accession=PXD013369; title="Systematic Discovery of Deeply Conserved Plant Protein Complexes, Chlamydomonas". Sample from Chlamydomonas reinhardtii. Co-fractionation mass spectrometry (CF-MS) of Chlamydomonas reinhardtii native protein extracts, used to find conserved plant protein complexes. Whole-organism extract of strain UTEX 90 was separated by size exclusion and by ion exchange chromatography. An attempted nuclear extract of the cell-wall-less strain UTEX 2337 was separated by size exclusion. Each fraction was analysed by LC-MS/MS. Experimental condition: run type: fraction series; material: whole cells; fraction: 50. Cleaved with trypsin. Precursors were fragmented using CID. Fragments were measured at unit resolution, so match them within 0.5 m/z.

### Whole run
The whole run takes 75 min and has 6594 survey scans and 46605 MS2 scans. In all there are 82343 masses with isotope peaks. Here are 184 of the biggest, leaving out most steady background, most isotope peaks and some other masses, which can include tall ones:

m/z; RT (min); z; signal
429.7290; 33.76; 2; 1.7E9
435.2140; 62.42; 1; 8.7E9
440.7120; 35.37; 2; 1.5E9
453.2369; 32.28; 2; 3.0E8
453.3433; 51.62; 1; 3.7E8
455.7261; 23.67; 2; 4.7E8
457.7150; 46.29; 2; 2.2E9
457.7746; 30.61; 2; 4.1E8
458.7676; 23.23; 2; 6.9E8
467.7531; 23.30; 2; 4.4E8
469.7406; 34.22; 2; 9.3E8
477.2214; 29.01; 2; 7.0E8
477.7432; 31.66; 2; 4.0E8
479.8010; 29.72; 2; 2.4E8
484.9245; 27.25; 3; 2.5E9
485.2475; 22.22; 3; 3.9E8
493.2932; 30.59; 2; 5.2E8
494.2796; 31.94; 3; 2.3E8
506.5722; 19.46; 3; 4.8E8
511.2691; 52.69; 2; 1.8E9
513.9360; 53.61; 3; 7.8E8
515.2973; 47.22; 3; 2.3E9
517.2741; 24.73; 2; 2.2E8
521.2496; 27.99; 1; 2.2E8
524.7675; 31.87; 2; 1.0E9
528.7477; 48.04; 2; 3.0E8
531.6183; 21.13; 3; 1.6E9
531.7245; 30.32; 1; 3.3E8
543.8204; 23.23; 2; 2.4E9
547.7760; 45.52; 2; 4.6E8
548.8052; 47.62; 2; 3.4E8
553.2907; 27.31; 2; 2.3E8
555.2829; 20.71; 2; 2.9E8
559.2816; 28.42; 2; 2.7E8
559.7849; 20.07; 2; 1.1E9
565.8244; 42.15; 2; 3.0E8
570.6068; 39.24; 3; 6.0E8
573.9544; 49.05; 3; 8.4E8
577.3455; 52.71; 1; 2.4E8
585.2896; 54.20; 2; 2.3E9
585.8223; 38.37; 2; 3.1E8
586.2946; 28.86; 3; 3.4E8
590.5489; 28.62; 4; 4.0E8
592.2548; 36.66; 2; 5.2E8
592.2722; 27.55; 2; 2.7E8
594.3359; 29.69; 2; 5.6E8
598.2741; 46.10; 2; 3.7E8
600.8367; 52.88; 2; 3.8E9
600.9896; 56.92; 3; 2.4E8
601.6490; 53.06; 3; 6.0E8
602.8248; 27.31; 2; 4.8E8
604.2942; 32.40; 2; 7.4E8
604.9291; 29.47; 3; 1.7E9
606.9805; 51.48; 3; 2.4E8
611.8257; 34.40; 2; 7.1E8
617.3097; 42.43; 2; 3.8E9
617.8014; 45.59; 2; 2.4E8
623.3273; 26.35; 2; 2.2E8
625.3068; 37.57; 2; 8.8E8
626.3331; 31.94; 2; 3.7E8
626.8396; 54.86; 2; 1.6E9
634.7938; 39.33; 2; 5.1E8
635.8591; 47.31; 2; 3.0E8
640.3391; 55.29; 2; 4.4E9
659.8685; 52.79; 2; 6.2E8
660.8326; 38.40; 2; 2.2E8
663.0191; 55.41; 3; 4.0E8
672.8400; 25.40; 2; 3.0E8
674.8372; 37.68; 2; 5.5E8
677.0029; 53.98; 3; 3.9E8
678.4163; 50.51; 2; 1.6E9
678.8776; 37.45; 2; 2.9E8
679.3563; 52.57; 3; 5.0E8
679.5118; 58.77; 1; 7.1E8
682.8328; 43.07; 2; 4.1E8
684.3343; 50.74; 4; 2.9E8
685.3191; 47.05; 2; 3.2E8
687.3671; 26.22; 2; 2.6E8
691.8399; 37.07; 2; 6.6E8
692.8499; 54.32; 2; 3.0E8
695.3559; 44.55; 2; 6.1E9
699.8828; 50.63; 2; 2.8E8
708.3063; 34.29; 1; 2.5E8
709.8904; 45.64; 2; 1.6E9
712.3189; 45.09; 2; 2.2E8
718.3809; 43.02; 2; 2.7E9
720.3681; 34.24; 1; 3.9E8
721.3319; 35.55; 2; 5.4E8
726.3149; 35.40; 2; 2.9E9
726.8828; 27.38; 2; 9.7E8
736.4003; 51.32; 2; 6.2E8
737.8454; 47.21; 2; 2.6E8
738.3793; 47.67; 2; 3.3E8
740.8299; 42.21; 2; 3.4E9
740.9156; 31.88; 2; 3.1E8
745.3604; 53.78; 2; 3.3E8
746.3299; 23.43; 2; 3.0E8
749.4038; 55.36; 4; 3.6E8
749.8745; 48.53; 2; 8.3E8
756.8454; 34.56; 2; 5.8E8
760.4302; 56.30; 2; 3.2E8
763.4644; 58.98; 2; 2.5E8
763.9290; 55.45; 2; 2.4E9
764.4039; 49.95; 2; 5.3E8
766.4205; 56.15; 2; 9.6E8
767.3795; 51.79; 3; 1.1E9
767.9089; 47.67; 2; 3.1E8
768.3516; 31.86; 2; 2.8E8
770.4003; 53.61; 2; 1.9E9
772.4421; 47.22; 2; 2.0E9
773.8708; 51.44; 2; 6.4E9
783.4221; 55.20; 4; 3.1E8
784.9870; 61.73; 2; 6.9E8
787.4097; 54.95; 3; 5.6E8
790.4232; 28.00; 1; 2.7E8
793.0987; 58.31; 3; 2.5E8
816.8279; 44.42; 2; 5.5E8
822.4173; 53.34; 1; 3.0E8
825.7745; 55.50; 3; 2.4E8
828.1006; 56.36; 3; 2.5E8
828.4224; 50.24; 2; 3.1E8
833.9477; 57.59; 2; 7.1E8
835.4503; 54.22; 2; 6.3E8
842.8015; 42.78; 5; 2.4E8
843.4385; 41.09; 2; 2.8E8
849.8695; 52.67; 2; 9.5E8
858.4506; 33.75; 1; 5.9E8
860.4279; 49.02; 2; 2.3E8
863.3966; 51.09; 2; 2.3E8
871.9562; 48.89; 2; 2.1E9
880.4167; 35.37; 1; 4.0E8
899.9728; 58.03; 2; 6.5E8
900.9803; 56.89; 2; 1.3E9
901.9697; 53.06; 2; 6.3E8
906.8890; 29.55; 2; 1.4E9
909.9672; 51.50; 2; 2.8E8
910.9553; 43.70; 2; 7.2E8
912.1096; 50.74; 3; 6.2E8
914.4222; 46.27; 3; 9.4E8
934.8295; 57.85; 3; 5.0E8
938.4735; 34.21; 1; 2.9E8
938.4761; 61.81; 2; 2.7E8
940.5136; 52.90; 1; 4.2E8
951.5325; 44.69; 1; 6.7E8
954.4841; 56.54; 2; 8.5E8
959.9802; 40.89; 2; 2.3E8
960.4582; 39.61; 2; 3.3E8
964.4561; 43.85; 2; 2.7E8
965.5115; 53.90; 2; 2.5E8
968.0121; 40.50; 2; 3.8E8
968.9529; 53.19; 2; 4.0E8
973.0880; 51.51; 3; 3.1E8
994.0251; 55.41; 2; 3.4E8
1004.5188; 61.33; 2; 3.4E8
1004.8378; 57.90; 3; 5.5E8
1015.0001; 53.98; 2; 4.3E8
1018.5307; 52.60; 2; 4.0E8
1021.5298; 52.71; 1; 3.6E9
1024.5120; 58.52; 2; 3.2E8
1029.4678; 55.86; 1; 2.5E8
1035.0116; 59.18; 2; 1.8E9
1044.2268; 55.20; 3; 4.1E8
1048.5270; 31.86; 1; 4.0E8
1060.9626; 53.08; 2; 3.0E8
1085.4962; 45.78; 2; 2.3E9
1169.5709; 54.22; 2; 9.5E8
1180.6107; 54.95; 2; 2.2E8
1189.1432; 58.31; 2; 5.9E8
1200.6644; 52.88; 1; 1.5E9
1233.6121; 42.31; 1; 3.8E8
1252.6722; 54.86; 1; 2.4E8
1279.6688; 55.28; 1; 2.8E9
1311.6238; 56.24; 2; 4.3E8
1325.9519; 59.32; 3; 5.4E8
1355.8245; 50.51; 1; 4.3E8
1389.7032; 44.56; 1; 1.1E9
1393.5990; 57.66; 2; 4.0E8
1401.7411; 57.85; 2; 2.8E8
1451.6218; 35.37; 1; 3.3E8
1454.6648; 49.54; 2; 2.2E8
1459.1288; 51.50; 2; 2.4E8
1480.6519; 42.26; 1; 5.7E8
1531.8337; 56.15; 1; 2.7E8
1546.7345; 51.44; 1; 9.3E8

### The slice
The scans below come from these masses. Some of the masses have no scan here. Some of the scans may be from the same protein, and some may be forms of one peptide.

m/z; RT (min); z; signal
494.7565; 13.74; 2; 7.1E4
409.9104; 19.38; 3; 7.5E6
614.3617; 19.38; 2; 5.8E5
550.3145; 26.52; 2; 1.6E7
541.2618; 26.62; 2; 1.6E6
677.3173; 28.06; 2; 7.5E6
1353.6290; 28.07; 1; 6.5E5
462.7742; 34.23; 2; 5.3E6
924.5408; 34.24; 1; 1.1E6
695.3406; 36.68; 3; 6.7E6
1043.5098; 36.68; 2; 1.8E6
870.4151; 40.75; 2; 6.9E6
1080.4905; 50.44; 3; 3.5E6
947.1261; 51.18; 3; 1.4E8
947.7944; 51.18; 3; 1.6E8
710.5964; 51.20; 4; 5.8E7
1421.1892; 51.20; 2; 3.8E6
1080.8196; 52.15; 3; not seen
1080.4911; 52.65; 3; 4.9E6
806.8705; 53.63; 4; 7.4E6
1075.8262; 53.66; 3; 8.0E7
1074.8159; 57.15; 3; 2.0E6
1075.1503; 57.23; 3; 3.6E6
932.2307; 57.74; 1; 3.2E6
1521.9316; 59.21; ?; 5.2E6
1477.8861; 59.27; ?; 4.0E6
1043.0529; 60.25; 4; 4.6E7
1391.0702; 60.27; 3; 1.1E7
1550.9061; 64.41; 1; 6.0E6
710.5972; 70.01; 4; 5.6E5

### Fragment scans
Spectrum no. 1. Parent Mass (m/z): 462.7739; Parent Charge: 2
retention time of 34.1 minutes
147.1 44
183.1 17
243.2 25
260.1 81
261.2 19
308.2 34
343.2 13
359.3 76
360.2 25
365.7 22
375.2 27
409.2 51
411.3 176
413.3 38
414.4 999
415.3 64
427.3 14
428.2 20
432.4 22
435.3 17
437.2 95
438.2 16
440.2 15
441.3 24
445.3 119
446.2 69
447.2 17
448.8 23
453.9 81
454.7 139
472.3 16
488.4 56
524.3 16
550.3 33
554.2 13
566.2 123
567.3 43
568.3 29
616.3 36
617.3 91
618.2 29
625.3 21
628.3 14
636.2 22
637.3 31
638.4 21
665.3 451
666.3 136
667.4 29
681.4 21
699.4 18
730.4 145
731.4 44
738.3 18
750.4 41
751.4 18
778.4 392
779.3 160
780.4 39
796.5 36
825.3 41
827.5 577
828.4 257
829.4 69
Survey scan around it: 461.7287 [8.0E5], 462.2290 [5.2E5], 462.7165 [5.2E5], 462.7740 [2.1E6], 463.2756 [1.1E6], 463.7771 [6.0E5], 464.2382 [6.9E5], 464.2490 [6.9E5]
Annotation: 147.1 y1 +K | 260.1 y2 +I | 359.3 y3 +V | 488.4 y4 +E | 617.3 y5 +E | 730.4 y6 +I | 365.7 y6²⁺ | 827.5 y7 +P | 414.4 y7²⁺ | 308.2 b3 +PPI | 437.2 b4 +E | 566.2 b5 +E | 665.3 b6 +V | 778.4 b7 +I | 243.2 y2-NH3 | 409.2 a4 | 750.4 a7 | 453.9 prec-H2O²⁺ | 454.7 prec-NH3²⁺ | 360.2 y3 M+1 | 438.2 b4 M+1 | 567.3 b5 M+1 | 618.2 y5 M+1 | 666.3 b6 M+1 | 731.4 y6 M+1 | 779.3 b7 M+1 | 828.4 y7 M+1
Peptide call: PPIEEVIK
Reliability: secure
Other possibilities: -
Source protein: Importin subunit alpha (CHLRE_04g215850v5, A8J9Q1)

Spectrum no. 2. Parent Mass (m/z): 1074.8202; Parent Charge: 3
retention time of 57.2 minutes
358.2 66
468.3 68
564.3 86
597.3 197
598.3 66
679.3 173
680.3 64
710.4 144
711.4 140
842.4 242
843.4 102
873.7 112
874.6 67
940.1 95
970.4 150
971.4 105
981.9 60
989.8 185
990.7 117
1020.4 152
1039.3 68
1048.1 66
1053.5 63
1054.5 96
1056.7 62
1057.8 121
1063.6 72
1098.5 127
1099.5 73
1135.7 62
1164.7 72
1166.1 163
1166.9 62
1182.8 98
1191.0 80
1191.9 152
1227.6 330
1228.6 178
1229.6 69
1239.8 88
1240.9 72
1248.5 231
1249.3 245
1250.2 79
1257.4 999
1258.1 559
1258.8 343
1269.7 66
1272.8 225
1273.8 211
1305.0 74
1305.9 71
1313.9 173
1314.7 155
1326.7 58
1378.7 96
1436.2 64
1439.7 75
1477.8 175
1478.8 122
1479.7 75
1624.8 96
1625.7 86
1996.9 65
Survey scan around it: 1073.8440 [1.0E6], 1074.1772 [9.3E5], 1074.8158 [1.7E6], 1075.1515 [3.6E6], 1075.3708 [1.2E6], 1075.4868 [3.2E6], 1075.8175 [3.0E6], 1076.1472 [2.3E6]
Annotation: 564.3 y4 | 679.3 y5 +D | 842.4 y6 +Y | 970.4 y7 +Q | 1098.5 y8 +Q | 1227.6 y9 +E | 1326.7 y10 +V | 873.7 y14²⁺ | 1020.4 y17²⁺ +HGV | 1257.4 y21²⁺ | 1313.9 y22²⁺ +L | 468.3 b4 | 597.3 b5 +E | 710.4 b6 +L | 1378.7 b12 | 1477.8 b13 +V | 1624.8 b14 +F | 1191.0 b21²⁺ | 1272.8 b22²⁺ +Y | 940.1 b17-H2O²⁺ | 598.3 b5 M+1 | 680.3 y5 M+1 | 843.4 y6 M+1 | 971.4 y7 M+1 | 1099.5 y8 M+1 | 1228.6 y9 M+1 | 1478.8 b13 M+1 | 1625.7 b14 M+1
Peptide call: [-17.0265]-QQLDELPM[+15.9949]MVHGVFNGTVEQQYDC[+57.0215]TQR
Reliability: uncertain
Other possibilities: [-17.0265]-QQLDELPMM[+15.9949]VHGVFNGTVEQQYDC[+57.0215]TQR (uncertain)
Positional isomers that this scan does not fully resolve.
Source protein: Importin subunit alpha (CHLRE_04g215850v5, A8J9Q1)

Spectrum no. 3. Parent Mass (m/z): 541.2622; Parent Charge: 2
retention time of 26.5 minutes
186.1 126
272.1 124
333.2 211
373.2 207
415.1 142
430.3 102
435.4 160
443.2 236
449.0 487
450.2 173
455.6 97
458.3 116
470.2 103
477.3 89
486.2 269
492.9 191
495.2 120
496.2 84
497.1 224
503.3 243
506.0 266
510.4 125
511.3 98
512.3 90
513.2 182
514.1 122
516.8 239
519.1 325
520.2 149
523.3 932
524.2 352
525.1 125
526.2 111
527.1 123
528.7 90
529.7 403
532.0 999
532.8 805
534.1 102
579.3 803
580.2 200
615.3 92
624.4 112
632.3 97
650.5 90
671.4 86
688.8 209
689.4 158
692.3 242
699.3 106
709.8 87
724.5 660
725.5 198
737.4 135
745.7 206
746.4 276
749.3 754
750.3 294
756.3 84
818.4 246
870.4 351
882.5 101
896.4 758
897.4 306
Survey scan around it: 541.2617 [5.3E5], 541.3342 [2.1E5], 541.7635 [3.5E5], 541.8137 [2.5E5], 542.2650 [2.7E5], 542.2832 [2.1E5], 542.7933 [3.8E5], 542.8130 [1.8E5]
Annotation: 450.2 y4 | 579.3 y5 +E | 692.3 y6 +I | 749.3 y7 +G | 896.4 y8 +F | 449.0 y8²⁺ | 186.1 b2 +AN | 333.2 b3 +F | 503.3 b5 +GI | 632.3 b6 +E | 373.2 b4-NH3 | 486.2 b5-NH3 | 532.0 prec-H2O²⁺ | 580.2 y5 M+1 | 750.3 y7 M+1 | 897.4 y8 M+1
Peptide call: ANFGIEDSTK
Reliability: secure
Other possibilities: -
Source protein: Importin subunit alpha (CHLRE_04g215850v5, A8J9Q1)

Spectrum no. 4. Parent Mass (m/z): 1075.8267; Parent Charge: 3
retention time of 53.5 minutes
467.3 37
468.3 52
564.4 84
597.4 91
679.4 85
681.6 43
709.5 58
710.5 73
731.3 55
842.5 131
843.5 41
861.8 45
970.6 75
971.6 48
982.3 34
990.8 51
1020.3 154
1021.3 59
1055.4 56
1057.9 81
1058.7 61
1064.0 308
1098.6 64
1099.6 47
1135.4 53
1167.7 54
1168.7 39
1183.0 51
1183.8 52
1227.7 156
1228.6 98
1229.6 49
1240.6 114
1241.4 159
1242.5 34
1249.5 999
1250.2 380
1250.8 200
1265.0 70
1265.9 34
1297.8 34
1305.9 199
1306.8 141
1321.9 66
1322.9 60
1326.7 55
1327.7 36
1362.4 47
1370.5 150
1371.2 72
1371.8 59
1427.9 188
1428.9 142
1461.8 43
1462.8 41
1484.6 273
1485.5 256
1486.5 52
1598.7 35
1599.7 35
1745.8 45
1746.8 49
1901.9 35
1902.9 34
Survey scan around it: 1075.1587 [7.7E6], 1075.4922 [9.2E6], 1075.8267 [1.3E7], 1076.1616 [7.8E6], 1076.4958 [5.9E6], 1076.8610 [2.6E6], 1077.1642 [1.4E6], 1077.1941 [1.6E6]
Annotation: 564.4 y4 | 679.4 y5 +D | 842.5 y6 +Y | 970.6 y7 +Q | 1098.6 y8 +Q | 1227.7 y9 +E | 1326.7 y10 +V | 1020.3 y17²⁺ | 1249.5 y21²⁺ | 1370.5 y23²⁺ +EL | 1484.6 y25²⁺ +LD | 1064.0 b19²⁺ | 1241.4 y21-NH3²⁺ | 467.3 b4-H2O | 468.3 b4-NH3 | 597.4 b5-NH3 | 709.5 b6-H2O | 710.5 b6-NH3 | 1167.7 b10-H2O | 1427.9 y11 or y24²⁺ | 843.5 y6 M+1 | 971.6 y7 M+1 | 1099.6 y8 M+1 | 1228.6 y9 M+1 | 1327.7 y10 M+1
Peptide call: QQLDELPMMVHGVFN[+0.9840]GTVEQQYDC[+57.0215]TQR picked at isotope +1
Reliability: favoured
Other possibilities: QQLDELPMMVHGVFNGTVEQQYDC[+57.0215]TQR picked at isotope +2 (outside chance)
A deamidated peptide is hard to tell from a heavier isotope of the unmodified one.
Source protein: Importin subunit alpha (CHLRE_04g215850v5, A8J9Q1)

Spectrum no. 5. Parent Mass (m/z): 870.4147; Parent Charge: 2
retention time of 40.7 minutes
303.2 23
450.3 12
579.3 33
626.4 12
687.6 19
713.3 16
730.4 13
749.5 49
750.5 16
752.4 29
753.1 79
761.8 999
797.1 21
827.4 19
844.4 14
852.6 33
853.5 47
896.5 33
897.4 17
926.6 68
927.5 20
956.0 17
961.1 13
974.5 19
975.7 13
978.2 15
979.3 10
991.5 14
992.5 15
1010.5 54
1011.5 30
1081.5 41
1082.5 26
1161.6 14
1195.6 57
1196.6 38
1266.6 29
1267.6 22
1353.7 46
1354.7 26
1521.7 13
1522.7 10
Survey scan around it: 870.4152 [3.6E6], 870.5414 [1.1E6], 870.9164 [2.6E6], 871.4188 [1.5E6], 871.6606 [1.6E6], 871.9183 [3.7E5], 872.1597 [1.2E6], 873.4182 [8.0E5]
Compared with scan 3, this peptide measures about 658.31 Da heavier. The peaks in common include that scan's y4, y5, y7 and y8. Shifted by that mass: scan 3's b2 to 844.4 (b9 here), b3 to 991.5 (b10 here), b5 to 1161.6 (b12 here).
Annotation: 450.3 y4 | 579.3 y5 +E | 749.5 y7 +GI | 896.5 y8 +F | 1010.5 y9 +N | 1081.5 y10 +A | 1195.6 y11 +N | 1266.6 y12 +A | 1353.7 y13 +S | 761.8 y15²⁺ +PA | 797.1 y16²⁺ +A | 844.4 b9 | 991.5 b10 +F | 1161.6 b12 +GI | 992.5 y9-H2O | 752.4 y15-H2O²⁺ | 827.4 b9-NH3 | 750.5 y7 M+1 | 897.4 y8 M+1 | 1011.5 y9 M+1 | 1082.5 y10 M+1 | 1196.6 y11 M+1 | 1267.6 y12 M+1 | 1354.7 y13 M+1
Peptide call: FAPASANANFGIEDSTK
Reliability: secure
Other possibilities: -
Source protein: Importin subunit alpha (CHLRE_04g215850v5, A8J9Q1)

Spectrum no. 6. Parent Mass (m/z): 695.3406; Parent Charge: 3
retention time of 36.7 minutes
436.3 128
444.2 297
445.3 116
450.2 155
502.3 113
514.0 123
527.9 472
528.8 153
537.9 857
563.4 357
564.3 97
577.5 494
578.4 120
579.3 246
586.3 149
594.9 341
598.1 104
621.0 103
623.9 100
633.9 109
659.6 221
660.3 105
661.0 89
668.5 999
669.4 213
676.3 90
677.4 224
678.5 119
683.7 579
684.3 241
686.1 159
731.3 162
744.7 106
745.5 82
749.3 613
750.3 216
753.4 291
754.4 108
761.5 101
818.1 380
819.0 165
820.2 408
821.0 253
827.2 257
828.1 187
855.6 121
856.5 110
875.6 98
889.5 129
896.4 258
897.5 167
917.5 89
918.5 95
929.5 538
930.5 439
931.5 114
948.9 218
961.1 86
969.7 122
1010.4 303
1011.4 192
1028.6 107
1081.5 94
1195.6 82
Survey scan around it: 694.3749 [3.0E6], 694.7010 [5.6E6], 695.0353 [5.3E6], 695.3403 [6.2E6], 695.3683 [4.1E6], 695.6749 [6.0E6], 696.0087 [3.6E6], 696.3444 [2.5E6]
Compared with scan 5, the neutral mass is about 344.19 Da heavier. The peaks in common include that scan's y4, y5, y7, y8, y9, y10, y11 and y15²⁺.
Annotation: 450.2 y4 | 579.3 y5 +E | 749.3 y7 +GI | 896.4 y8 +F | 1010.4 y9 +N | 1081.5 y10 +A | 1195.6 y11 +N | 633.9 y12²⁺ +A | 677.4 y13²⁺ +S | 761.5 y15²⁺ +PA | 563.4 b5 | 660.3 b6 +P | 731.3 b7 +A | 889.5 b9 +SA | 502.3 b10²⁺ +N | 537.9 b11²⁺ +A | 594.9 b12²⁺ +N | 668.5 b13²⁺ +F | 753.4 b15²⁺ +GI | 818.1 b16²⁺ +E | 875.6 b17²⁺ +D | 969.7 b19²⁺ +ST | 564.3 b5 M+1 | 750.3 y7 M+1 | 897.5 y8 M+1 | 1011.4 y9 M+1
Peptide call: RSTFAPASANANFGIEDSTK
Reliability: secure
Other possibilities: -
Source protein: Importin subunit alpha (CHLRE_04g215850v5, A8J9Q1)

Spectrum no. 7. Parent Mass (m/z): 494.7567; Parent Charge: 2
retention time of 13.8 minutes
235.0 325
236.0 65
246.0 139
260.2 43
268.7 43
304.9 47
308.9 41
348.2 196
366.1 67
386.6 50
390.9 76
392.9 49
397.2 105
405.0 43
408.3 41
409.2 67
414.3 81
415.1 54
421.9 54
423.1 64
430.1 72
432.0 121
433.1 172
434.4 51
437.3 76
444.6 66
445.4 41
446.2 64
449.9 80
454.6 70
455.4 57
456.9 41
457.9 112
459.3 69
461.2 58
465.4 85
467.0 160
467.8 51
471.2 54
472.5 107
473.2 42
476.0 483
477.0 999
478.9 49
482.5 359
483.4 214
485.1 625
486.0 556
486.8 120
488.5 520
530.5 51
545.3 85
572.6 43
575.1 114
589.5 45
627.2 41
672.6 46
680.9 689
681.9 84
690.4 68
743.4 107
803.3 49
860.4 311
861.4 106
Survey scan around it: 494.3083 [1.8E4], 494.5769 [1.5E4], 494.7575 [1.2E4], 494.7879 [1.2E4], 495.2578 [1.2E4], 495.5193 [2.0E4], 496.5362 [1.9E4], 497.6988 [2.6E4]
Annotation: 246.0 y2 +AR | 575.1 y5 +AEE | 803.3 y7 +ID | 860.4 y8 +G | 414.3 b4 | 485.1 b5 +A | 743.4 b7 +EE | 397.2 b4-NH3 | 467.0 b5-H2O | 861.4 y8 M+1
Peptide call: KGIDAEEAR
Reliability: secure
Other possibilities: -
Source protein: Importin subunit alpha (CHLRE_04g215850v5, A8J9Q1)

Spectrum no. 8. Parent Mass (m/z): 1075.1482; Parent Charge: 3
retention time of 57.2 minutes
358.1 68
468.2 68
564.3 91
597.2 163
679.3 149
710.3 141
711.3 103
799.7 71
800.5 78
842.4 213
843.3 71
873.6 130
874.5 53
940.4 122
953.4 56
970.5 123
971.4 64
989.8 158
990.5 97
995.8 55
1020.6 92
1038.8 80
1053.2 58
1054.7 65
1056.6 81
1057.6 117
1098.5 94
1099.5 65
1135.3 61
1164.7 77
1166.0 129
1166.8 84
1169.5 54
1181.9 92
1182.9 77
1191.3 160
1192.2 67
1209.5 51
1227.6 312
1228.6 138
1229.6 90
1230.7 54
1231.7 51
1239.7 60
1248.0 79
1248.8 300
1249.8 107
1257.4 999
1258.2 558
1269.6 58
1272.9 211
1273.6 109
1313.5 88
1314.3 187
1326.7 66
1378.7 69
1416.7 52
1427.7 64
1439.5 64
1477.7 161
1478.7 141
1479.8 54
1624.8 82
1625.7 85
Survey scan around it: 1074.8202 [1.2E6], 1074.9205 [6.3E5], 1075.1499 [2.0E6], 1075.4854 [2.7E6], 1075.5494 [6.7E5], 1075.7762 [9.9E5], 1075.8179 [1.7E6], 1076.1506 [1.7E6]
Annotation: 564.3 y4 | 679.3 y5 +D | 842.4 y6 +Y | 970.5 y7 +Q | 1098.5 y8 +Q | 1227.6 y9 +E | 1326.7 y10 +V | 873.6 y14²⁺ | 1135.3 y19²⁺ | 1248.8 y21²⁺ +PM | 953.4 y7-NH3 | 1209.5 y9-H2O | 468.2 b4-NH3 | 597.2 b5-NH3 | 710.3 b6-NH3 | 1054.7 b19-H2O²⁺ | 843.3 y6 M+1 | 971.4 y7 M+1 | 1099.5 y8 M+1 | 1228.6 y9 M+1
Peptide call: QQLDELPMMVHGVFNGTVEQQYDC[+57.0215]TQR
Reliability: probable
Other possibilities: -
Source protein: Importin subunit alpha (CHLRE_04g215850v5, A8J9Q1)

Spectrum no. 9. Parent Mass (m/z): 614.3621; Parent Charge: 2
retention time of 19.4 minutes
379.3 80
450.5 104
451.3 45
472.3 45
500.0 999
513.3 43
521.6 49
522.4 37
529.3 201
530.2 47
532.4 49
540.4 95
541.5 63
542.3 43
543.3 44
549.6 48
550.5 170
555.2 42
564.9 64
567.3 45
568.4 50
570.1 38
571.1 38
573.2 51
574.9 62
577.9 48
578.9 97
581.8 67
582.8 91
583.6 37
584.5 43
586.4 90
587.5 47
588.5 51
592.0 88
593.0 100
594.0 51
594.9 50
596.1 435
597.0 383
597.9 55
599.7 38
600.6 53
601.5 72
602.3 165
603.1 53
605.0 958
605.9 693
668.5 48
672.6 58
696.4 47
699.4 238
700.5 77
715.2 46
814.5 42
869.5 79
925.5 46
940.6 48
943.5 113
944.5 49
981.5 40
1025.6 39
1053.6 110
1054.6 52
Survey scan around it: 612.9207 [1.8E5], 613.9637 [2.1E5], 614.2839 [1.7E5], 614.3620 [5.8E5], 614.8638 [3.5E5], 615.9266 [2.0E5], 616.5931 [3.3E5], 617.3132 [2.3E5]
Annotation: 472.3 y4 | 699.4 y6 +NI | 814.5 y7 +D | 943.5 y8 +E | 550.5 y9²⁺ +R | 529.3 b4 | 869.5 b7 +NII | 940.6 b8 +A | 1053.6 b9 +L | 568.4 y5-NH3 | 925.5 y8-H2O | 1025.6 a9 | 605.0 prec-H2O²⁺ | 530.2 b4 M+1 | 700.5 y6 M+1 | 944.5 y8 M+1 | 1054.6 b9 M+1
Peptide call: KREDNIIALR
Reliability: secure
Other possibilities: -
Source protein: Importin subunit alpha (CHLRE_04g215850v5, A8J9Q1)

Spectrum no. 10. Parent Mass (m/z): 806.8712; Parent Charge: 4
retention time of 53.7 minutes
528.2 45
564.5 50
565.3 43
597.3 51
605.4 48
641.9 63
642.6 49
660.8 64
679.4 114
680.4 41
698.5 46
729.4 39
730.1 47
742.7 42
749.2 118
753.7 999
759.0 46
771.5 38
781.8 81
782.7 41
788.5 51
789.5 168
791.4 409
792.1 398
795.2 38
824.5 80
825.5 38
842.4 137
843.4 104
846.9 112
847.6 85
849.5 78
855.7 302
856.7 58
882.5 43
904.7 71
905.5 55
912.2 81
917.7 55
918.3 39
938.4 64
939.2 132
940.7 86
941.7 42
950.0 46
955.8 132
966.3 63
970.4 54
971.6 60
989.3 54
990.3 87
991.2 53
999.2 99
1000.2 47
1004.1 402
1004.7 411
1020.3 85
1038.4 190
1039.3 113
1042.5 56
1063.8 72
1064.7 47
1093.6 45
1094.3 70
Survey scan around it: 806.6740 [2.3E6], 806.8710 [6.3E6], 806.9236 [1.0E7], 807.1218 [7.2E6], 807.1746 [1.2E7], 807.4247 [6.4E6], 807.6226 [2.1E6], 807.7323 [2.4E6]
Annotation: 564.5 y4 | 679.4 y5 +D | 842.4 y6 +Y | 970.4 y7 +Q | 1020.3 y17²⁺ | 955.8 b8 | 999.2 b18²⁺ | 940.7 b17-H2O²⁺ | 680.4 y5 M+1
Peptide call: QQLDELPMMVHGVFNGTVEQQYDC[+57.0215]TQR picked at isotope +1
Reliability: favoured
Other possibilities: QQLDELPMMVHGVFN[+0.9840]GTVEQQYDC[+57.0215]TQR (outside chance)
A deamidated peptide is hard to tell from a heavier isotope of the unmodified one.
Source protein: Importin subunit alpha (CHLRE_04g215850v5, A8J9Q1)

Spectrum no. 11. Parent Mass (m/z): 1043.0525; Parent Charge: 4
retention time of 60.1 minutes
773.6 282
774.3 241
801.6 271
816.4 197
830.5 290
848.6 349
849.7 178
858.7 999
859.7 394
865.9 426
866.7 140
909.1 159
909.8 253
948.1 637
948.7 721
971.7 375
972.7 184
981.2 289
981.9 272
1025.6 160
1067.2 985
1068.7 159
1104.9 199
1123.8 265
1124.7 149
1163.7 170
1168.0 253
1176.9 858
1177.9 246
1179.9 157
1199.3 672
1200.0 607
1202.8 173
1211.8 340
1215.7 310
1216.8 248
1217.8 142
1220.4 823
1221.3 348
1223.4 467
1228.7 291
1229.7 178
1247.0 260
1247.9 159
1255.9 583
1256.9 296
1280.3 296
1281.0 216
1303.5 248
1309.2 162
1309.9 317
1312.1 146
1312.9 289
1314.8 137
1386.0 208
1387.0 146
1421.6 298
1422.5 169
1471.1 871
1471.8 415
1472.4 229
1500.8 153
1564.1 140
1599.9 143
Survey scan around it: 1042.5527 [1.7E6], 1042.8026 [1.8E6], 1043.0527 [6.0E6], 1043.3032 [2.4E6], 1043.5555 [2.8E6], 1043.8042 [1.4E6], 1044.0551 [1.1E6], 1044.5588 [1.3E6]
Annotation: 801.6 y8 | 858.7 y9 +G | 971.7 y10 +L | 1228.7 y12 +WA | 1176.9 y22²⁺ | 1220.4 y23²⁺ +S | 1255.9 y24²⁺ +A | 1202.8 y34³⁺ | 848.6 b8 | 773.6 b14²⁺ | 865.9 b16²⁺ +LA | 909.1 b17²⁺ +S | 1386.0 b25²⁺ | 1421.6 b26²⁺ +A | 948.1 b26³⁺ | 1471.1 b27²⁺ +V | 1564.1 b28²⁺ +W | 1199.3 b33³⁺ | 849.7 b8 M+1 | 859.7 y9 M+1 | 972.7 y10 M+1 | 1229.7 y12 M+1
Peptide call: VVIDHNAVPIFVQLLASPNDDVREQAVWALGNIAGDSPK picked at isotope +1
Reliability: favoured
Other possibilities: VVIDHNAVPIFVQLLASPN[+0.9840]DDVREQAVWALGNIAGDSPK (outside chance); VVIDHN[+0.9840]AVPIFVQLLASPNDDVREQAVWALGNIAGDSPK (outside chance)
A deamidated peptide is hard to tell from a heavier isotope of the unmodified one.
Source protein: Importin subunit alpha (CHLRE_04g215850v5, A8J9Q1)

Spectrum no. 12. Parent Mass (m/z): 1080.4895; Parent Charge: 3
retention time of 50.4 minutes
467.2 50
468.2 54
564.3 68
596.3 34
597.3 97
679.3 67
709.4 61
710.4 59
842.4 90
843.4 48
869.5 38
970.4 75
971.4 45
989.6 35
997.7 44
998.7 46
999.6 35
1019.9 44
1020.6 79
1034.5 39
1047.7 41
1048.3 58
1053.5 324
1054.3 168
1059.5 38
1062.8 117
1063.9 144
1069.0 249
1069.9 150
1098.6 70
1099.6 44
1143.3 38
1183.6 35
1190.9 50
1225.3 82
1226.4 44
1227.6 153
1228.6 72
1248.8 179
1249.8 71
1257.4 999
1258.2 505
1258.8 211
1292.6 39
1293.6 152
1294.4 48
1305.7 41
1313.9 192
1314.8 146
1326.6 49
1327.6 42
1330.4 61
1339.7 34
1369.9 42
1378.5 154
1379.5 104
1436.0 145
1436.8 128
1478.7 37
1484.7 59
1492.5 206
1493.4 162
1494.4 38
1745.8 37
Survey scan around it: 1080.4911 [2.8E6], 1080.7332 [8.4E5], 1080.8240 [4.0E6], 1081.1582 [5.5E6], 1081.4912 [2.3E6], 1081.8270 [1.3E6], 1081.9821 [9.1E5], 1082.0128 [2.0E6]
Relative to scan 8, the neutral mass is about 16.02 Da heavier. Recurring here: scan 8's y4, y5, y6, y7, y8, y9 and y10.
Annotation: 564.3 y4 | 679.3 y5 +D | 842.4 y6 +Y | 970.4 y7 +Q | 1098.6 y8 +Q | 1227.6 y9 +E | 1326.6 y10 +V | 1484.7 y12 +GT | 1745.8 y14 +FN | 1019.9 y17²⁺ +HGV | 1257.4 y21²⁺ | 1313.9 y22²⁺ +L | 1378.5 y23²⁺ +E | 1436.0 y24²⁺ +D | 1492.5 y25²⁺ +L | 467.2 b4-H2O | 468.2 b4-NH3 | 596.3 b5-H2O | 597.3 b5-NH3 | 709.4 b6-H2O | 1183.6 b10-H2O | 869.5 b15-H2O²⁺ | 1062.8 b19-H2O²⁺ | 843.4 y6 M+1 | 1099.6 y8 M+1 | 1228.6 y9 M+1 | 1327.6 y10 M+1
Peptide call: QQLDELPM[+15.9949]MVHGVFNGTVEQQYDC[+57.0215]TQR
Reliability: uncertain
Other possibilities: QQLDELPMM[+15.9949]VHGVFNGTVEQQYDC[+57.0215]TQR (uncertain)
Positional isomers that this scan does not fully resolve.
Source protein: Importin subunit alpha (CHLRE_04g215850v5, A8J9Q1)

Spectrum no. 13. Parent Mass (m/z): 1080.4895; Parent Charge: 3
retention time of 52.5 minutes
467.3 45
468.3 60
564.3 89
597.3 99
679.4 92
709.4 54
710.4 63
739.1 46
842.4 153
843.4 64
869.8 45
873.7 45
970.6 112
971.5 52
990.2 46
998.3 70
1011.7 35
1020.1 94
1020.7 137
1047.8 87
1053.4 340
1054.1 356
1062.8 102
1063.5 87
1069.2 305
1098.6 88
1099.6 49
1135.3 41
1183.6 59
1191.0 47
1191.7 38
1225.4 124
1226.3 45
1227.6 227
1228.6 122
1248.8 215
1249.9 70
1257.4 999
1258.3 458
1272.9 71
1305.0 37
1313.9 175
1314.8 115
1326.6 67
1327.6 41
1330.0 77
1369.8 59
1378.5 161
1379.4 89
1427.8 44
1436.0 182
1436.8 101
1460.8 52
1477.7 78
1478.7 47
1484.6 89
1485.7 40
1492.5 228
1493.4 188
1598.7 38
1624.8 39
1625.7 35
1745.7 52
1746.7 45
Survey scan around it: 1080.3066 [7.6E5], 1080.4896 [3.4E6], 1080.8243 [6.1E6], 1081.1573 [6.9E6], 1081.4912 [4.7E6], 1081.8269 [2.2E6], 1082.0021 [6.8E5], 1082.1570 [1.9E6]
Relative to scan 8, this peptide measures about 16.02 Da heavier. The peaks in common include scan 8's y5, y6, y7, y8, y9, y10, y14²⁺ and y19²⁺.
Annotation: 564.3 y4 | 679.4 y5 +D | 842.4 y6 +Y | 970.6 y7 +Q | 1098.6 y8 +Q | 1227.6 y9 +E | 1326.6 y10 +V | 1427.8 y11 +T | 1484.6 y12 +G | 1598.7 y13 +N | 1745.7 y14 +F | 873.7 y14²⁺ | 1020.1 y17²⁺ +HGV | 1069.2 y18²⁺ +V | 1135.3 y19²⁺ +M | 1257.4 y21²⁺ +PM[+15.9949] | 1313.9 y22²⁺ +L | 1378.5 y23²⁺ +E | 1436.0 y24²⁺ +D | 1492.5 y25²⁺ +L | 971.5 b8 | 467.3 b4-H2O | 468.3 b4-NH3 | 597.3 b5-NH3 | 709.4 b6-H2O | 710.4 b6-NH3 | 1183.6 b10-H2O | 739.1 b13-H2O²⁺ | 1062.8 b19-H2O²⁺ | 843.4 y6 M+1 | 1099.6 y8 M+1 | 1228.6 y9 M+1 | 1327.6 y10 M+1 | 1485.7 y12 M+1 | 1746.7 y14 M+1
Peptide call: QQLDELPM[+15.9949]MVHGVFNGTVEQQYDC[+57.0215]TQR
Reliability: favoured
Other possibilities: QQLDELPMM[+15.9949]VHGVFNGTVEQQYDC[+57.0215]TQR (outside chance)
Positional isomers that this scan does not fully resolve.
Source protein: Importin subunit alpha (CHLRE_04g215850v5, A8J9Q1)

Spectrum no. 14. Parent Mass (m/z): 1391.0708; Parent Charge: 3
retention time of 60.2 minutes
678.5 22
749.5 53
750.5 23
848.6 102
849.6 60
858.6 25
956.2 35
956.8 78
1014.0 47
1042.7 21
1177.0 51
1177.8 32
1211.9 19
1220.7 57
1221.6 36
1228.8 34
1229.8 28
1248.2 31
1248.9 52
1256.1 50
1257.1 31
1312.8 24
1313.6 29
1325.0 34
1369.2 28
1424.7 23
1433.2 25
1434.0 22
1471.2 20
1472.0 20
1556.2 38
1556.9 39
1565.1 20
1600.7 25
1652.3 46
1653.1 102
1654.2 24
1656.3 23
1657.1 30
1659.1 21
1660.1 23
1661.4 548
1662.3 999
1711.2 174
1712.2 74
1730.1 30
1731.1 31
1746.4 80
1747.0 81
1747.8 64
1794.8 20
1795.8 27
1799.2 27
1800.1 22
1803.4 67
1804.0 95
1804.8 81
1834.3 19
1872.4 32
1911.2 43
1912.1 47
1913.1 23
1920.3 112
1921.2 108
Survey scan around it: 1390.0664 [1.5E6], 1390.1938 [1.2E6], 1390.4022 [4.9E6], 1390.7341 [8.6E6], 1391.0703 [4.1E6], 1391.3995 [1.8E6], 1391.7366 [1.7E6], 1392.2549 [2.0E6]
Annotation: 858.6 y9 | 1042.7 y11 +AL | 1228.8 y12 +W | 1014.0 y19²⁺ | 1220.7 y23²⁺ | 1369.2 y26²⁺ +LLA | 1661.4 y31²⁺ | 1711.2 y32²⁺ +V | 1746.4 y33²⁺ +A | 678.5 b6 | 749.5 b7 +A | 848.6 b8 +V | 1659.1 b15 | 1730.1 b16 +A | 1920.3 b36²⁺ | 750.5 b7 M+1 | 849.6 b8 M+1 | 1229.8 y12 M+1 | 1660.1 b15 M+1 | 1731.1 b16 M+1
Peptide call: VVIDHNAVPIFVQLLASPNDDVREQ[+0.9840]AVWALGNIAGDSPK picked at isotope +2
Reliability: favoured
Other possibilities: VVIDHNAVPIFVQLLASPN[+0.9840]DDVREQAVWALGNIAGDSPK picked at isotope +2 (outside chance)
Source protein: Importin subunit alpha (CHLRE_04g215850v5, A8J9Q1)

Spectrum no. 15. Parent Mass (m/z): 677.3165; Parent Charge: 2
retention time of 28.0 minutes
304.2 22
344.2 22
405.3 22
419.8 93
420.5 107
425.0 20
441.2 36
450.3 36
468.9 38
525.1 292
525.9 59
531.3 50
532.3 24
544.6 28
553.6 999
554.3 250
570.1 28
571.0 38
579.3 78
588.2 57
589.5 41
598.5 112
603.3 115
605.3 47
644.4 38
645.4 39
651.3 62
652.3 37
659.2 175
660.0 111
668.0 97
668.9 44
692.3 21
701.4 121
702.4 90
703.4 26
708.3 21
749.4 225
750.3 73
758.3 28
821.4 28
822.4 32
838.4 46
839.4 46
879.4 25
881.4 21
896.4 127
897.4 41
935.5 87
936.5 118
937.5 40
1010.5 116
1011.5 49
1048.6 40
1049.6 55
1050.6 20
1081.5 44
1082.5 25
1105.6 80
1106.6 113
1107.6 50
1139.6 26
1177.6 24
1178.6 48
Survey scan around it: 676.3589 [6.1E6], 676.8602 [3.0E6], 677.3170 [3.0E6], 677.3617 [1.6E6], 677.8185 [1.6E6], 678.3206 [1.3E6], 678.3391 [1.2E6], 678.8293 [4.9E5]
Relative to scan 3, this peptide measures about 272.11 Da heavier. Shared peaks include that scan's y4, y5, y6, y7 and y8. Moved by the same mass: that scan's b3 to 605.3 (b6 here).
Annotation: 450.3 y4 | 579.3 y5 +E | 692.3 y6 +I | 749.4 y7 +G | 896.4 y8 +F | 1010.5 y9 +N | 1081.5 y10 +A | 598.5 y11²⁺ +N | 344.2 b4 | 605.3 b6 +NF | 1106.6 b11 | 879.4 y8-NH3 | 1177.6 y11-H2O | 1178.6 y11-NH3 | 441.2 b5-NH3 | 588.2 b6-NH3 | 645.4 b7-NH3 | 758.3 b8-NH3 | 750.3 y7 M+1 | 897.4 y8 M+1 | 1011.5 y9 M+1 | 1082.5 y10 M+1 | 1107.6 b11 M+1
Peptide call: SANANFGIEDSTK
Reliability: secure
Other possibilities: -
Source protein: Importin subunit alpha (CHLRE_04g215850v5, A8J9Q1)

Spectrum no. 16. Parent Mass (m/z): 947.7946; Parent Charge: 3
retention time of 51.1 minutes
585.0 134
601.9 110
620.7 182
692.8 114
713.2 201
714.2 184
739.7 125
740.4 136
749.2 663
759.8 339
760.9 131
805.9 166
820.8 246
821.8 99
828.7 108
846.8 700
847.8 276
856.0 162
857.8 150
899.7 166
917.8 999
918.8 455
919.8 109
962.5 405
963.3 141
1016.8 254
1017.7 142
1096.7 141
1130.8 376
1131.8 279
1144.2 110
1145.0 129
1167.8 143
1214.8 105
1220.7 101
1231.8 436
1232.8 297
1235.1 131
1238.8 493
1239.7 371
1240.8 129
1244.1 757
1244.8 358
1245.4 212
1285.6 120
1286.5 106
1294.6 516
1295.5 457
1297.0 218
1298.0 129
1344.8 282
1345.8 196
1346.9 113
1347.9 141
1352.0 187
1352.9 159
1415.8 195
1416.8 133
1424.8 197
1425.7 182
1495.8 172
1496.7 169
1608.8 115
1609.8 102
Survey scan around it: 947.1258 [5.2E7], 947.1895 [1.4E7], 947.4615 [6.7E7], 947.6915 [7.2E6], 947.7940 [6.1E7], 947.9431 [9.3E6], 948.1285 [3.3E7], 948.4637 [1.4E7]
Annotation: 759.8 y7 | 846.8 y8 +S | 917.8 y9 +A | 1016.8 y10 +V | 1130.8 y11 +N | 1231.8 y12 +T | 1344.8 y13 +L | 1415.8 y14 +A | 1244.1 y23²⁺ | 1294.6 y24²⁺ +T | 585.0 b10²⁺ | 620.7 b11²⁺ +A | 749.2 b13²⁺ +WA | 962.5 b17²⁺ | 1347.9 b25²⁺ | 899.7 y9-H2O | 1214.8 y12-NH3 | 760.9 y7 M+1 | 847.8 y8 M+1 | 918.8 y9 M+1 | 1017.7 y10 M+1 | 1232.8 y12 M+1 | 1345.8 y13 M+1 | 1416.8 y14 M+1
Peptide call: HDTPQLQ[+0.9840]FEAAWALTNVASGTSEHTK picked at isotope +1
Reliability: uncertain
Other possibilities: HDTPQLQFEAAWALTNVASGTSEHTK picked at isotope +2 (outside chance); HDTPQ[+0.9840]LQFEAAWALTNVASGTSEHTK picked at isotope +1 (outside chance); HDTPQLQFEAAWALTN[+0.9840]VASGTSEHTK picked at isotope +1 (outside chance)
A deamidated peptide is hard to tell from a heavier isotope of the unmodified one.
Source protein: Importin subunit alpha (CHLRE_04g215850v5, A8J9Q1)

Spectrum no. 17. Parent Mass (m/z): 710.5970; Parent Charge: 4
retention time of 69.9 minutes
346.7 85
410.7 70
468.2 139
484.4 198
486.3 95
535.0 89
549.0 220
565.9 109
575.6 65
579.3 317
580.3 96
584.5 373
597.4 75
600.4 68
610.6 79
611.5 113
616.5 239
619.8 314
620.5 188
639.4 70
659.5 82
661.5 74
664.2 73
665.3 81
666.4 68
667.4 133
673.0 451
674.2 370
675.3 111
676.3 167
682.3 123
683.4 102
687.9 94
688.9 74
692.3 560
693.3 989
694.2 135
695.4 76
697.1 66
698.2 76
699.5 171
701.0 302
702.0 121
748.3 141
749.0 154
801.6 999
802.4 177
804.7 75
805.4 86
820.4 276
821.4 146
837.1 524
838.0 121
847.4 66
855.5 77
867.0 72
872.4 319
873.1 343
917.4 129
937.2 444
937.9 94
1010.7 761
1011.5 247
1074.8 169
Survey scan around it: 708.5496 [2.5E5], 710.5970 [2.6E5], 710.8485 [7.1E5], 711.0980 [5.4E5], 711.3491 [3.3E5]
Annotation: 917.4 y9 | 565.9 y11²⁺ +NV | 616.5 y12²⁺ +T | 673.0 y13²⁺ +L | 801.6 y15²⁺ +WA | 837.1 y16²⁺ +A | 872.4 y17²⁺ +A | 937.2 y18²⁺ +E | 1010.7 y19²⁺ +F | 1074.8 y20²⁺ +Q | 579.3 b5 | 692.3 b6 +L | 346.7 b6²⁺ | 820.4 b7 +Q | 410.7 b7²⁺ | 484.4 b8²⁺ +F | 549.0 b9²⁺ +E | 584.5 b10²⁺ +A | 619.8 b11²⁺ +A | 748.3 b13²⁺ +WA | 855.5 b15²⁺ +LT | 580.3 b5 M+1 | 821.4 b7 M+1
Peptide call: HDTPQLQFEAAWALTNVASGTSEHTK
Reliability: probable
Other possibilities: -
Source protein: Importin subunit alpha (CHLRE_04g215850v5, A8J9Q1)

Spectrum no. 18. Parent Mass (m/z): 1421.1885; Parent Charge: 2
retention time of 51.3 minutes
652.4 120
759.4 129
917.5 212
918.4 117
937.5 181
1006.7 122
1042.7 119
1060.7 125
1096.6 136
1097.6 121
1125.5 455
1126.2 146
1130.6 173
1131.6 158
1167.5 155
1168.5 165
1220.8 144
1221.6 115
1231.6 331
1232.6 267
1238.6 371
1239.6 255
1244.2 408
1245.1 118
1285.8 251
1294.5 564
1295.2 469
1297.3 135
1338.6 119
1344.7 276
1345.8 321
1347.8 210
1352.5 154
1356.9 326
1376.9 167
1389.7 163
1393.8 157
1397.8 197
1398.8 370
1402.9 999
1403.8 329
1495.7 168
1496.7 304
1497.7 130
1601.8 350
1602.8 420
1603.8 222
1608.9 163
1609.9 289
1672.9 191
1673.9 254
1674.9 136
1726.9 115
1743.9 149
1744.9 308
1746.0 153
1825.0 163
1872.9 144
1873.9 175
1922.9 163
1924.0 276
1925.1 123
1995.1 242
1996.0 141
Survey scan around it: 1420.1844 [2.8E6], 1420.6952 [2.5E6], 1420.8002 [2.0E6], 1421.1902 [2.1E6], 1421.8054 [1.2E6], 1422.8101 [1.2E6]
Annotation: 759.4 y7 | 917.5 y9 +AS | 1130.6 y11 +NV | 1231.6 y12 +T | 1344.7 y13 +L | 1601.8 y15 +WA | 1672.9 y16 +A | 1743.9 y17 +A | 1872.9 y18 +E | 1294.5 y24²⁺ | 1096.6 b9 | 1167.5 b10 +A | 1238.6 b11 +A | 1495.7 b13 +WA | 1608.9 b14 +L | 1922.9 b17 +TNV | 1726.9 y17-NH3 | 918.4 y9 M+1 | 1097.6 b9 M+1 | 1232.6 y12 M+1 | 1239.6 b11 M+1 | 1602.8 y15 M+1 | 1873.9 y18 M+1
Peptide call: HDTPQLQFEAAWALTNVASGTSEHTK picked at isotope +2
Reliability: outside chance
Other possibilities: HDTPQLQ[+0.9840]FEAAWALTNVASGTSEHTK picked at isotope +1 (outside chance); HDTPQLQFEAAWALTN[+0.9840]VASGTSEHTK picked at isotope +1 (outside chance); HDTPQ[+0.9840]LQFEAAWALTNVASGTSEHTK picked at isotope +1 (outside chance)
A deamidated peptide is hard to tell from a heavier isotope of the unmodified one.
Source protein: Importin subunit alpha (CHLRE_04g215850v5, A8J9Q1)

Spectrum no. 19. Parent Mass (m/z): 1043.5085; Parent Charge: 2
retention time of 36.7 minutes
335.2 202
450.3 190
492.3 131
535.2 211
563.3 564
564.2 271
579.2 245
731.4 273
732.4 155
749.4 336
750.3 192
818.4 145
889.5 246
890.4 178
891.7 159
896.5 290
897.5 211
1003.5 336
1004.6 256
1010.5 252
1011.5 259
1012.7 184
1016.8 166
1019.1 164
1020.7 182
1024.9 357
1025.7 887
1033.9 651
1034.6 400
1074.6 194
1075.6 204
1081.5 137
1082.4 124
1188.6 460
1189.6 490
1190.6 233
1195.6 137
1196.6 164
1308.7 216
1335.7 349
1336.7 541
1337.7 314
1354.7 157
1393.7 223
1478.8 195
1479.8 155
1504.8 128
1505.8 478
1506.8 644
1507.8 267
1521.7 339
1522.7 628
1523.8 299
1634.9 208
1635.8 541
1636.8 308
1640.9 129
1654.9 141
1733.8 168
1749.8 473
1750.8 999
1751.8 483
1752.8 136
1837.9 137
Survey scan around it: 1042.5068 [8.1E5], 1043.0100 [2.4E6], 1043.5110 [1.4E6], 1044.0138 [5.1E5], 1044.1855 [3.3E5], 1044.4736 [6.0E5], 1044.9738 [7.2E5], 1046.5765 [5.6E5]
Annotation: 335.2 y3 +STK | 450.3 y4 +D | 579.2 y5 +E | 749.4 y7 +GI | 896.5 y8 +F | 1010.5 y9 +N | 1081.5 y10 +A | 1195.6 y11 +N | 1521.7 y15 | 492.3 b4 | 563.3 b5 +A | 731.4 b7 +PA | 818.4 b8 +S | 889.5 b9 +A | 1003.5 b10 +N | 1074.6 b11 +A | 1188.6 b12 +N | 1335.7 b13 +F | 1505.8 b15 +GI | 1634.9 b16 +E | 1749.8 b17 +D | 1504.8 y15-NH3 | 535.2 a5 | 1033.9 prec-H2O²⁺ | 564.2 b5 M+1 | 750.3 y7 M+1 | 890.4 b9 M+1 | 897.5 y8 M+1 | 1004.6 b10 M+1
Peptide call: RSTFAPASANANFGIEDSTK picked at isotope +2
Reliability: uncertain
Other possibilities: RSTFAPASANAN[+0.9840]FGIEDSTK picked at isotope +1 (outside chance); RSTFAPASAN[+0.9840]ANFGIEDSTK picked at isotope +1 (outside chance)
A deamidated peptide is hard to tell from a heavier isotope of the unmodified one.
Source protein: Importin subunit alpha (CHLRE_04g215850v5, A8J9Q1)

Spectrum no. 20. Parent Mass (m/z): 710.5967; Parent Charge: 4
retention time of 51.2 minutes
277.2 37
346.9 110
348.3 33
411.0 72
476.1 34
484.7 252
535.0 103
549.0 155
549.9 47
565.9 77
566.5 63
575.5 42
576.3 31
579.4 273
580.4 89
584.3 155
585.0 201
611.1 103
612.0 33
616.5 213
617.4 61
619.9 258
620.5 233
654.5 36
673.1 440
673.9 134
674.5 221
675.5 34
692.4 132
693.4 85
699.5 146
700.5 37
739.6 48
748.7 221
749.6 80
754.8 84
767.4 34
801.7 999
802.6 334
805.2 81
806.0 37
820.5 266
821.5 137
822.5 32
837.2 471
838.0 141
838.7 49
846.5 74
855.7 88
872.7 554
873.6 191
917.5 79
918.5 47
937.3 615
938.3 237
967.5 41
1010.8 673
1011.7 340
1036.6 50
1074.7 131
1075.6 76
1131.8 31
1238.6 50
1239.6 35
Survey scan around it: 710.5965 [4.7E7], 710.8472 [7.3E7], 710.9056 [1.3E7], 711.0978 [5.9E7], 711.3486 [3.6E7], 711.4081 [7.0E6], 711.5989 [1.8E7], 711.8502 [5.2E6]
The same precursor as scan 17, but 19 min earlier. The peaks in common include that scan's y12²⁺, y13²⁺, y15²⁺, y16²⁺, y17²⁺, y18²⁺, y19²⁺ and y20²⁺.
Annotation: 917.5 y9 | 565.9 y11²⁺ +NV | 616.5 y12²⁺ +T | 673.1 y13²⁺ +L | 801.7 y15²⁺ +WA | 535.0 y15³⁺ | 837.2 y16²⁺ +A | 872.7 y17²⁺ +A | 937.3 y18²⁺ +E | 1010.8 y19²⁺ +F | 1074.7 y20²⁺ +Q | 579.4 b5 | 692.4 b6 +L | 346.9 b6²⁺ | 820.5 b7 +Q | 411.0 b7²⁺ | 967.5 b8 +F | 484.7 b8²⁺ | 549.0 b9²⁺ +E | 1238.6 b11 +AA | 619.9 b11²⁺ | 805.2 b14²⁺ +WAL | 855.7 b15²⁺ +T | 699.5 y14-H2O²⁺ | 584.3 b10²⁺ or y5-NH3 | 748.7 b13²⁺ or y21-H2O³⁺ | 580.4 b5 M+1 | 821.5 b7 M+1 | 918.5 y9 M+1 | 1239.6 b11 M+1
Peptide call: HDTPQLQFEAAWALTNVASGTSEHTK
Reliability: probable
Other possibilities: -
Source protein: Importin subunit alpha (CHLRE_04g215850v5, A8J9Q1)

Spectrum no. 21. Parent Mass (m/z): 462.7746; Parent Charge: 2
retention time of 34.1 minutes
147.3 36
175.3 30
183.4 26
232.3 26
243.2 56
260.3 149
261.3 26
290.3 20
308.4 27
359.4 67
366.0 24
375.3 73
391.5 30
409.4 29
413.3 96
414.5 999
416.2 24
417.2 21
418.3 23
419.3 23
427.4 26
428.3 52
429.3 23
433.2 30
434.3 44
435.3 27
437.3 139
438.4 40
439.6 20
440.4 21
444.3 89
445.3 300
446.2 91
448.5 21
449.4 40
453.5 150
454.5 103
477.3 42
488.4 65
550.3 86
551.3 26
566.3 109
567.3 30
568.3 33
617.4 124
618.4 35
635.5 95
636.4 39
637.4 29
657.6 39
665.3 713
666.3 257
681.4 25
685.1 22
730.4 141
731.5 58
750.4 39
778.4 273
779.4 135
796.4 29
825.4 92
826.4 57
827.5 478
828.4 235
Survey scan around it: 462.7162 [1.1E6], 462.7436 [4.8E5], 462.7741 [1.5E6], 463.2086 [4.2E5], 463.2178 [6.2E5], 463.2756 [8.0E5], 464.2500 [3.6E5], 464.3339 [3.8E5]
The same precursor as scan 1 and at about the same time. Recurring here: scan 1's y1, y2, y3, y4, y5, y6, y7 and y7²⁺.
Annotation: 147.3 y1 +K | 260.3 y2 +I | 359.4 y3 +V | 488.4 y4 +E | 617.4 y5 +E | 730.4 y6 +I | 827.5 y7 +P | 414.5 y7²⁺ | 437.3 b4 | 566.3 b5 +E | 665.3 b6 +V | 778.4 b7 +I | 243.2 y2-NH3 | 290.3 b3-H2O | 419.3 b4-H2O | 438.4 b4 M+1 | 567.3 b5 M+1 | 618.4 y5 M+1 | 666.3 b6 M+1 | 731.5 y6 M+1 | 779.4 b7 M+1 | 828.4 y7 M+1
Peptide call: PPIEEVIK
Reliability: secure
Other possibilities: -
Source protein: Importin subunit alpha (CHLRE_04g215850v5, A8J9Q1)

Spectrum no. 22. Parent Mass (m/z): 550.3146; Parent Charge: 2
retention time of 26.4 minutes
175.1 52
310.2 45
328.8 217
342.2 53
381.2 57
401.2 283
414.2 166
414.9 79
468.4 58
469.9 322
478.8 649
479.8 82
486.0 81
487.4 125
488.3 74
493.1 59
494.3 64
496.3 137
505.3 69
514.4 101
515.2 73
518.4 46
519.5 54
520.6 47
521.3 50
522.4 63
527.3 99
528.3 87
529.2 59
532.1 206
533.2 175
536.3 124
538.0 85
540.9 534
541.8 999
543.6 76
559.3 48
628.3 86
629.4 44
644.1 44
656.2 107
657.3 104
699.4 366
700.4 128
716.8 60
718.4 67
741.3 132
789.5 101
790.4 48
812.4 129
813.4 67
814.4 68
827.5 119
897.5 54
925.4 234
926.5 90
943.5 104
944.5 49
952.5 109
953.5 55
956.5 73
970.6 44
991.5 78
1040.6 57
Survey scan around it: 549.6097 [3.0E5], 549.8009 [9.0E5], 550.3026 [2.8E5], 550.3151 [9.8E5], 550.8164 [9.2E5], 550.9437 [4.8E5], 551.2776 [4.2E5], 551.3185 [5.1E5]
Against scan 9, this peptide measures about 128.10 Da lighter. The peaks in common include that scan's y6, y7 and y8. Moved by the same mass: scan 9's b4 to 401.2 (b3 here), b7 to 741.3 (b6 here), b8 to 812.4 (b7 here), b9 to 925.4 (b8 here).
Annotation: 175.1 y1 +R | 699.4 y6 | 814.4 y7 +D | 943.5 y8 +E | 401.2 b3 +RED | 515.2 b4 +N | 628.3 b5 +I | 741.3 b6 +I | 812.4 b7 +A | 925.4 b8 +L | 342.2 y3-NH3 | 897.5 a8 | 540.9 prec-H2O²⁺ | 629.4 b5 M+1 | 700.4 y6 M+1 | 813.4 b7 M+1 | 944.5 y8 M+1
Peptide call: REDNIIALR
Reliability: secure
Other possibilities: -
Source protein: Importin subunit alpha (CHLRE_04g215850v5, A8J9Q1)

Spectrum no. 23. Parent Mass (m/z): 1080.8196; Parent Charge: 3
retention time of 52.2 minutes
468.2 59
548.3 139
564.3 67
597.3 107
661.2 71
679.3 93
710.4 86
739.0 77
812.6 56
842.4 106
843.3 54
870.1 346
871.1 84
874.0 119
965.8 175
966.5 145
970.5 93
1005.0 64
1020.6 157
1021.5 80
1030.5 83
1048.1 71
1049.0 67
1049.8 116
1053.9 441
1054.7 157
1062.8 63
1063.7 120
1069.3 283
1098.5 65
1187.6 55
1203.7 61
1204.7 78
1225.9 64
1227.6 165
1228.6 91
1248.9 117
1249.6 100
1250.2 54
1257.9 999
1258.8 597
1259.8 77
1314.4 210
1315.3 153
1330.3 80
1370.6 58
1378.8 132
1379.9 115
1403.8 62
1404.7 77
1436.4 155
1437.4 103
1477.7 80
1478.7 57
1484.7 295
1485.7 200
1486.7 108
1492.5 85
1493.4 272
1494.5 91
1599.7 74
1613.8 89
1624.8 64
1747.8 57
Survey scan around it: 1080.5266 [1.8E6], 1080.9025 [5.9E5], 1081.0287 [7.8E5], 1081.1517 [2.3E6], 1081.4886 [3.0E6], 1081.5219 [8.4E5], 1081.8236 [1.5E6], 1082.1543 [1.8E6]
Compared with scan 8, this peptide measures about 17.01 Da heavier. The peaks in common include that scan's y4, y5, y6, y7, y8, y9 and y14²⁺.
Annotation: 564.3 y4 | 679.3 y5 +D | 842.4 y6 +Y | 970.5 y7 +Q | 1098.5 y8 +Q | 1227.6 y9 +E | 1484.7 y12 +GTV | 1599.7 y13 +N[+0.9840] | 874.0 y14²⁺ +F | 1020.6 y17²⁺ +HGV | 1257.9 y21²⁺ | 1314.4 y22²⁺ +L | 1378.8 y23²⁺ +E | 1436.4 y24²⁺ +D | 1492.5 y25²⁺ +L | 468.2 b4-NH3 | 597.3 b5-NH3 | 710.4 b6-NH3 | 1477.7 b13-NH3 | 739.0 b13-H2O²⁺ | 1624.8 b14-NH3 | 870.1 b15-H2O²⁺ | 1330.3 b23-H2O²⁺ | 843.3 y6 M+1 | 1228.6 y9 M+1 | 1478.7 b13-NH3 M+1 | 1485.7 y12 M+1
Peptide call: QQLDELPM[+15.9949]MVHGVFN[+0.9840]GTVEQQYDC[+57.0215]TQR
Reliability: secure
Other possibilities: -
Source protein: Importin subunit alpha (CHLRE_04g215850v5, A8J9Q1)

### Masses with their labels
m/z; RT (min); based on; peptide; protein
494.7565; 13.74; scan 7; KGIDAEEAR; Importin subunit alpha (A8J9Q1)
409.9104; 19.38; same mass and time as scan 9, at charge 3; KREDNIIALR; Importin subunit alpha (A8J9Q1)
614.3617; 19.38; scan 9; KREDNIIALR; Importin subunit alpha (A8J9Q1)
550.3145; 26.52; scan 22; REDNIIALR; Importin subunit alpha (A8J9Q1)
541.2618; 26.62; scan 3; ANFGIEDSTK; Importin subunit alpha (A8J9Q1)
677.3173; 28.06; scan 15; SANANFGIEDSTK; Importin subunit alpha (A8J9Q1)
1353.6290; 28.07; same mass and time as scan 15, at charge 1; SANANFGIEDSTK; Importin subunit alpha (A8J9Q1)
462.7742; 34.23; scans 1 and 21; PPIEEVIK; Importin subunit alpha (A8J9Q1)
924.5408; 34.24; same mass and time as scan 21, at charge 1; PPIEEVIK; Importin subunit alpha (A8J9Q1)
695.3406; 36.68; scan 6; RSTFAPASANANFGIEDSTK; Importin subunit alpha (A8J9Q1)
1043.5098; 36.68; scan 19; RSTFAPASANANFGIEDSTK picked at isotope +2 (uncertain); Importin subunit alpha (A8J9Q1)
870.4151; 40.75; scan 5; FAPASANANFGIEDSTK; Importin subunit alpha (A8J9Q1)
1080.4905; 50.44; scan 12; QQLDELPM[+15.9949]MVHGVFNGTVEQQYDC[+57.0215]TQR (site uncertain); Importin subunit alpha (A8J9Q1)
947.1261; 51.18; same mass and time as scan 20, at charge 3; HDTPQLQFEAAWALTNVASGTSEHTK; Importin subunit alpha (A8J9Q1)
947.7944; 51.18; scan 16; HDTPQLQ[+0.9840]FEAAWALTNVASGTSEHTK picked at isotope +1 (uncertain); Importin subunit alpha (A8J9Q1)
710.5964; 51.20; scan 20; HDTPQLQFEAAWALTNVASGTSEHTK; Importin subunit alpha (A8J9Q1)
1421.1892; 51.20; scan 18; HDTPQLQFEAAWALTNVASGTSEHTK picked at isotope +2 (uncertain); Importin subunit alpha (A8J9Q1)
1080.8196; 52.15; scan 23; QQLDELPM[+15.9949]MVHGVFN[+0.9840]GTVEQQYDC[+57.0215]TQR; Importin subunit alpha (A8J9Q1)
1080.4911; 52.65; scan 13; QQLDELPM[+15.9949]MVHGVFNGTVEQQYDC[+57.0215]TQR (site uncertain); Importin subunit alpha (A8J9Q1)
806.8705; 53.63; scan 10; QQLDELPMMVHGVFNGTVEQQYDC[+57.0215]TQR picked at isotope +1 (uncertain); Importin subunit alpha (A8J9Q1)
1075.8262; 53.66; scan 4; QQLDELPMMVHGVFN[+0.9840]GTVEQQYDC[+57.0215]TQR picked at isotope +1 (uncertain); Importin subunit alpha (A8J9Q1)
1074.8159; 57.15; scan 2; [-17.0265]-QQLDELPM[+15.9949]MVHGVFNGTVEQQYDC[+57.0215]TQR (site uncertain); Importin subunit alpha (A8J9Q1)
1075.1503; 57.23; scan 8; QQLDELPMMVHGVFNGTVEQQYDC[+57.0215]TQR; Importin subunit alpha (A8J9Q1)
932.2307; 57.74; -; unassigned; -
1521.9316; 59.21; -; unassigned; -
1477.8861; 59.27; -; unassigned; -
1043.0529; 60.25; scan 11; VVIDHNAVPIFVQLLASPNDDVREQAVWALGNIAGDSPK picked at isotope +1 (uncertain); Importin subunit alpha (A8J9Q1)
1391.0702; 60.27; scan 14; VVIDHNAVPIFVQLLASPNDDVREQ[+0.9840]AVWALGNIAGDSPK picked at isotope +2 (uncertain); Importin subunit alpha (A8J9Q1)
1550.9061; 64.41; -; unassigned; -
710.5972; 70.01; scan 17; HDTPQLQFEAAWALTNVASGTSEHTK; Importin subunit alpha (A8J9Q1)

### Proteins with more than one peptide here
- Scans 1, 2, 3, 4, 5, 6, 7, 8, 9, 10, 11, 12, 13, 14, 15, 16, 17, 18, 19, 20, 21, 22 and 23: 11 peptides of Importin subunit alpha (CHLRE_04g215850v5, A8J9Q1). These scans cover residues 14-22, 24-33, 45-64, 70-96, 107-114 and 128-192 of its 555 residues.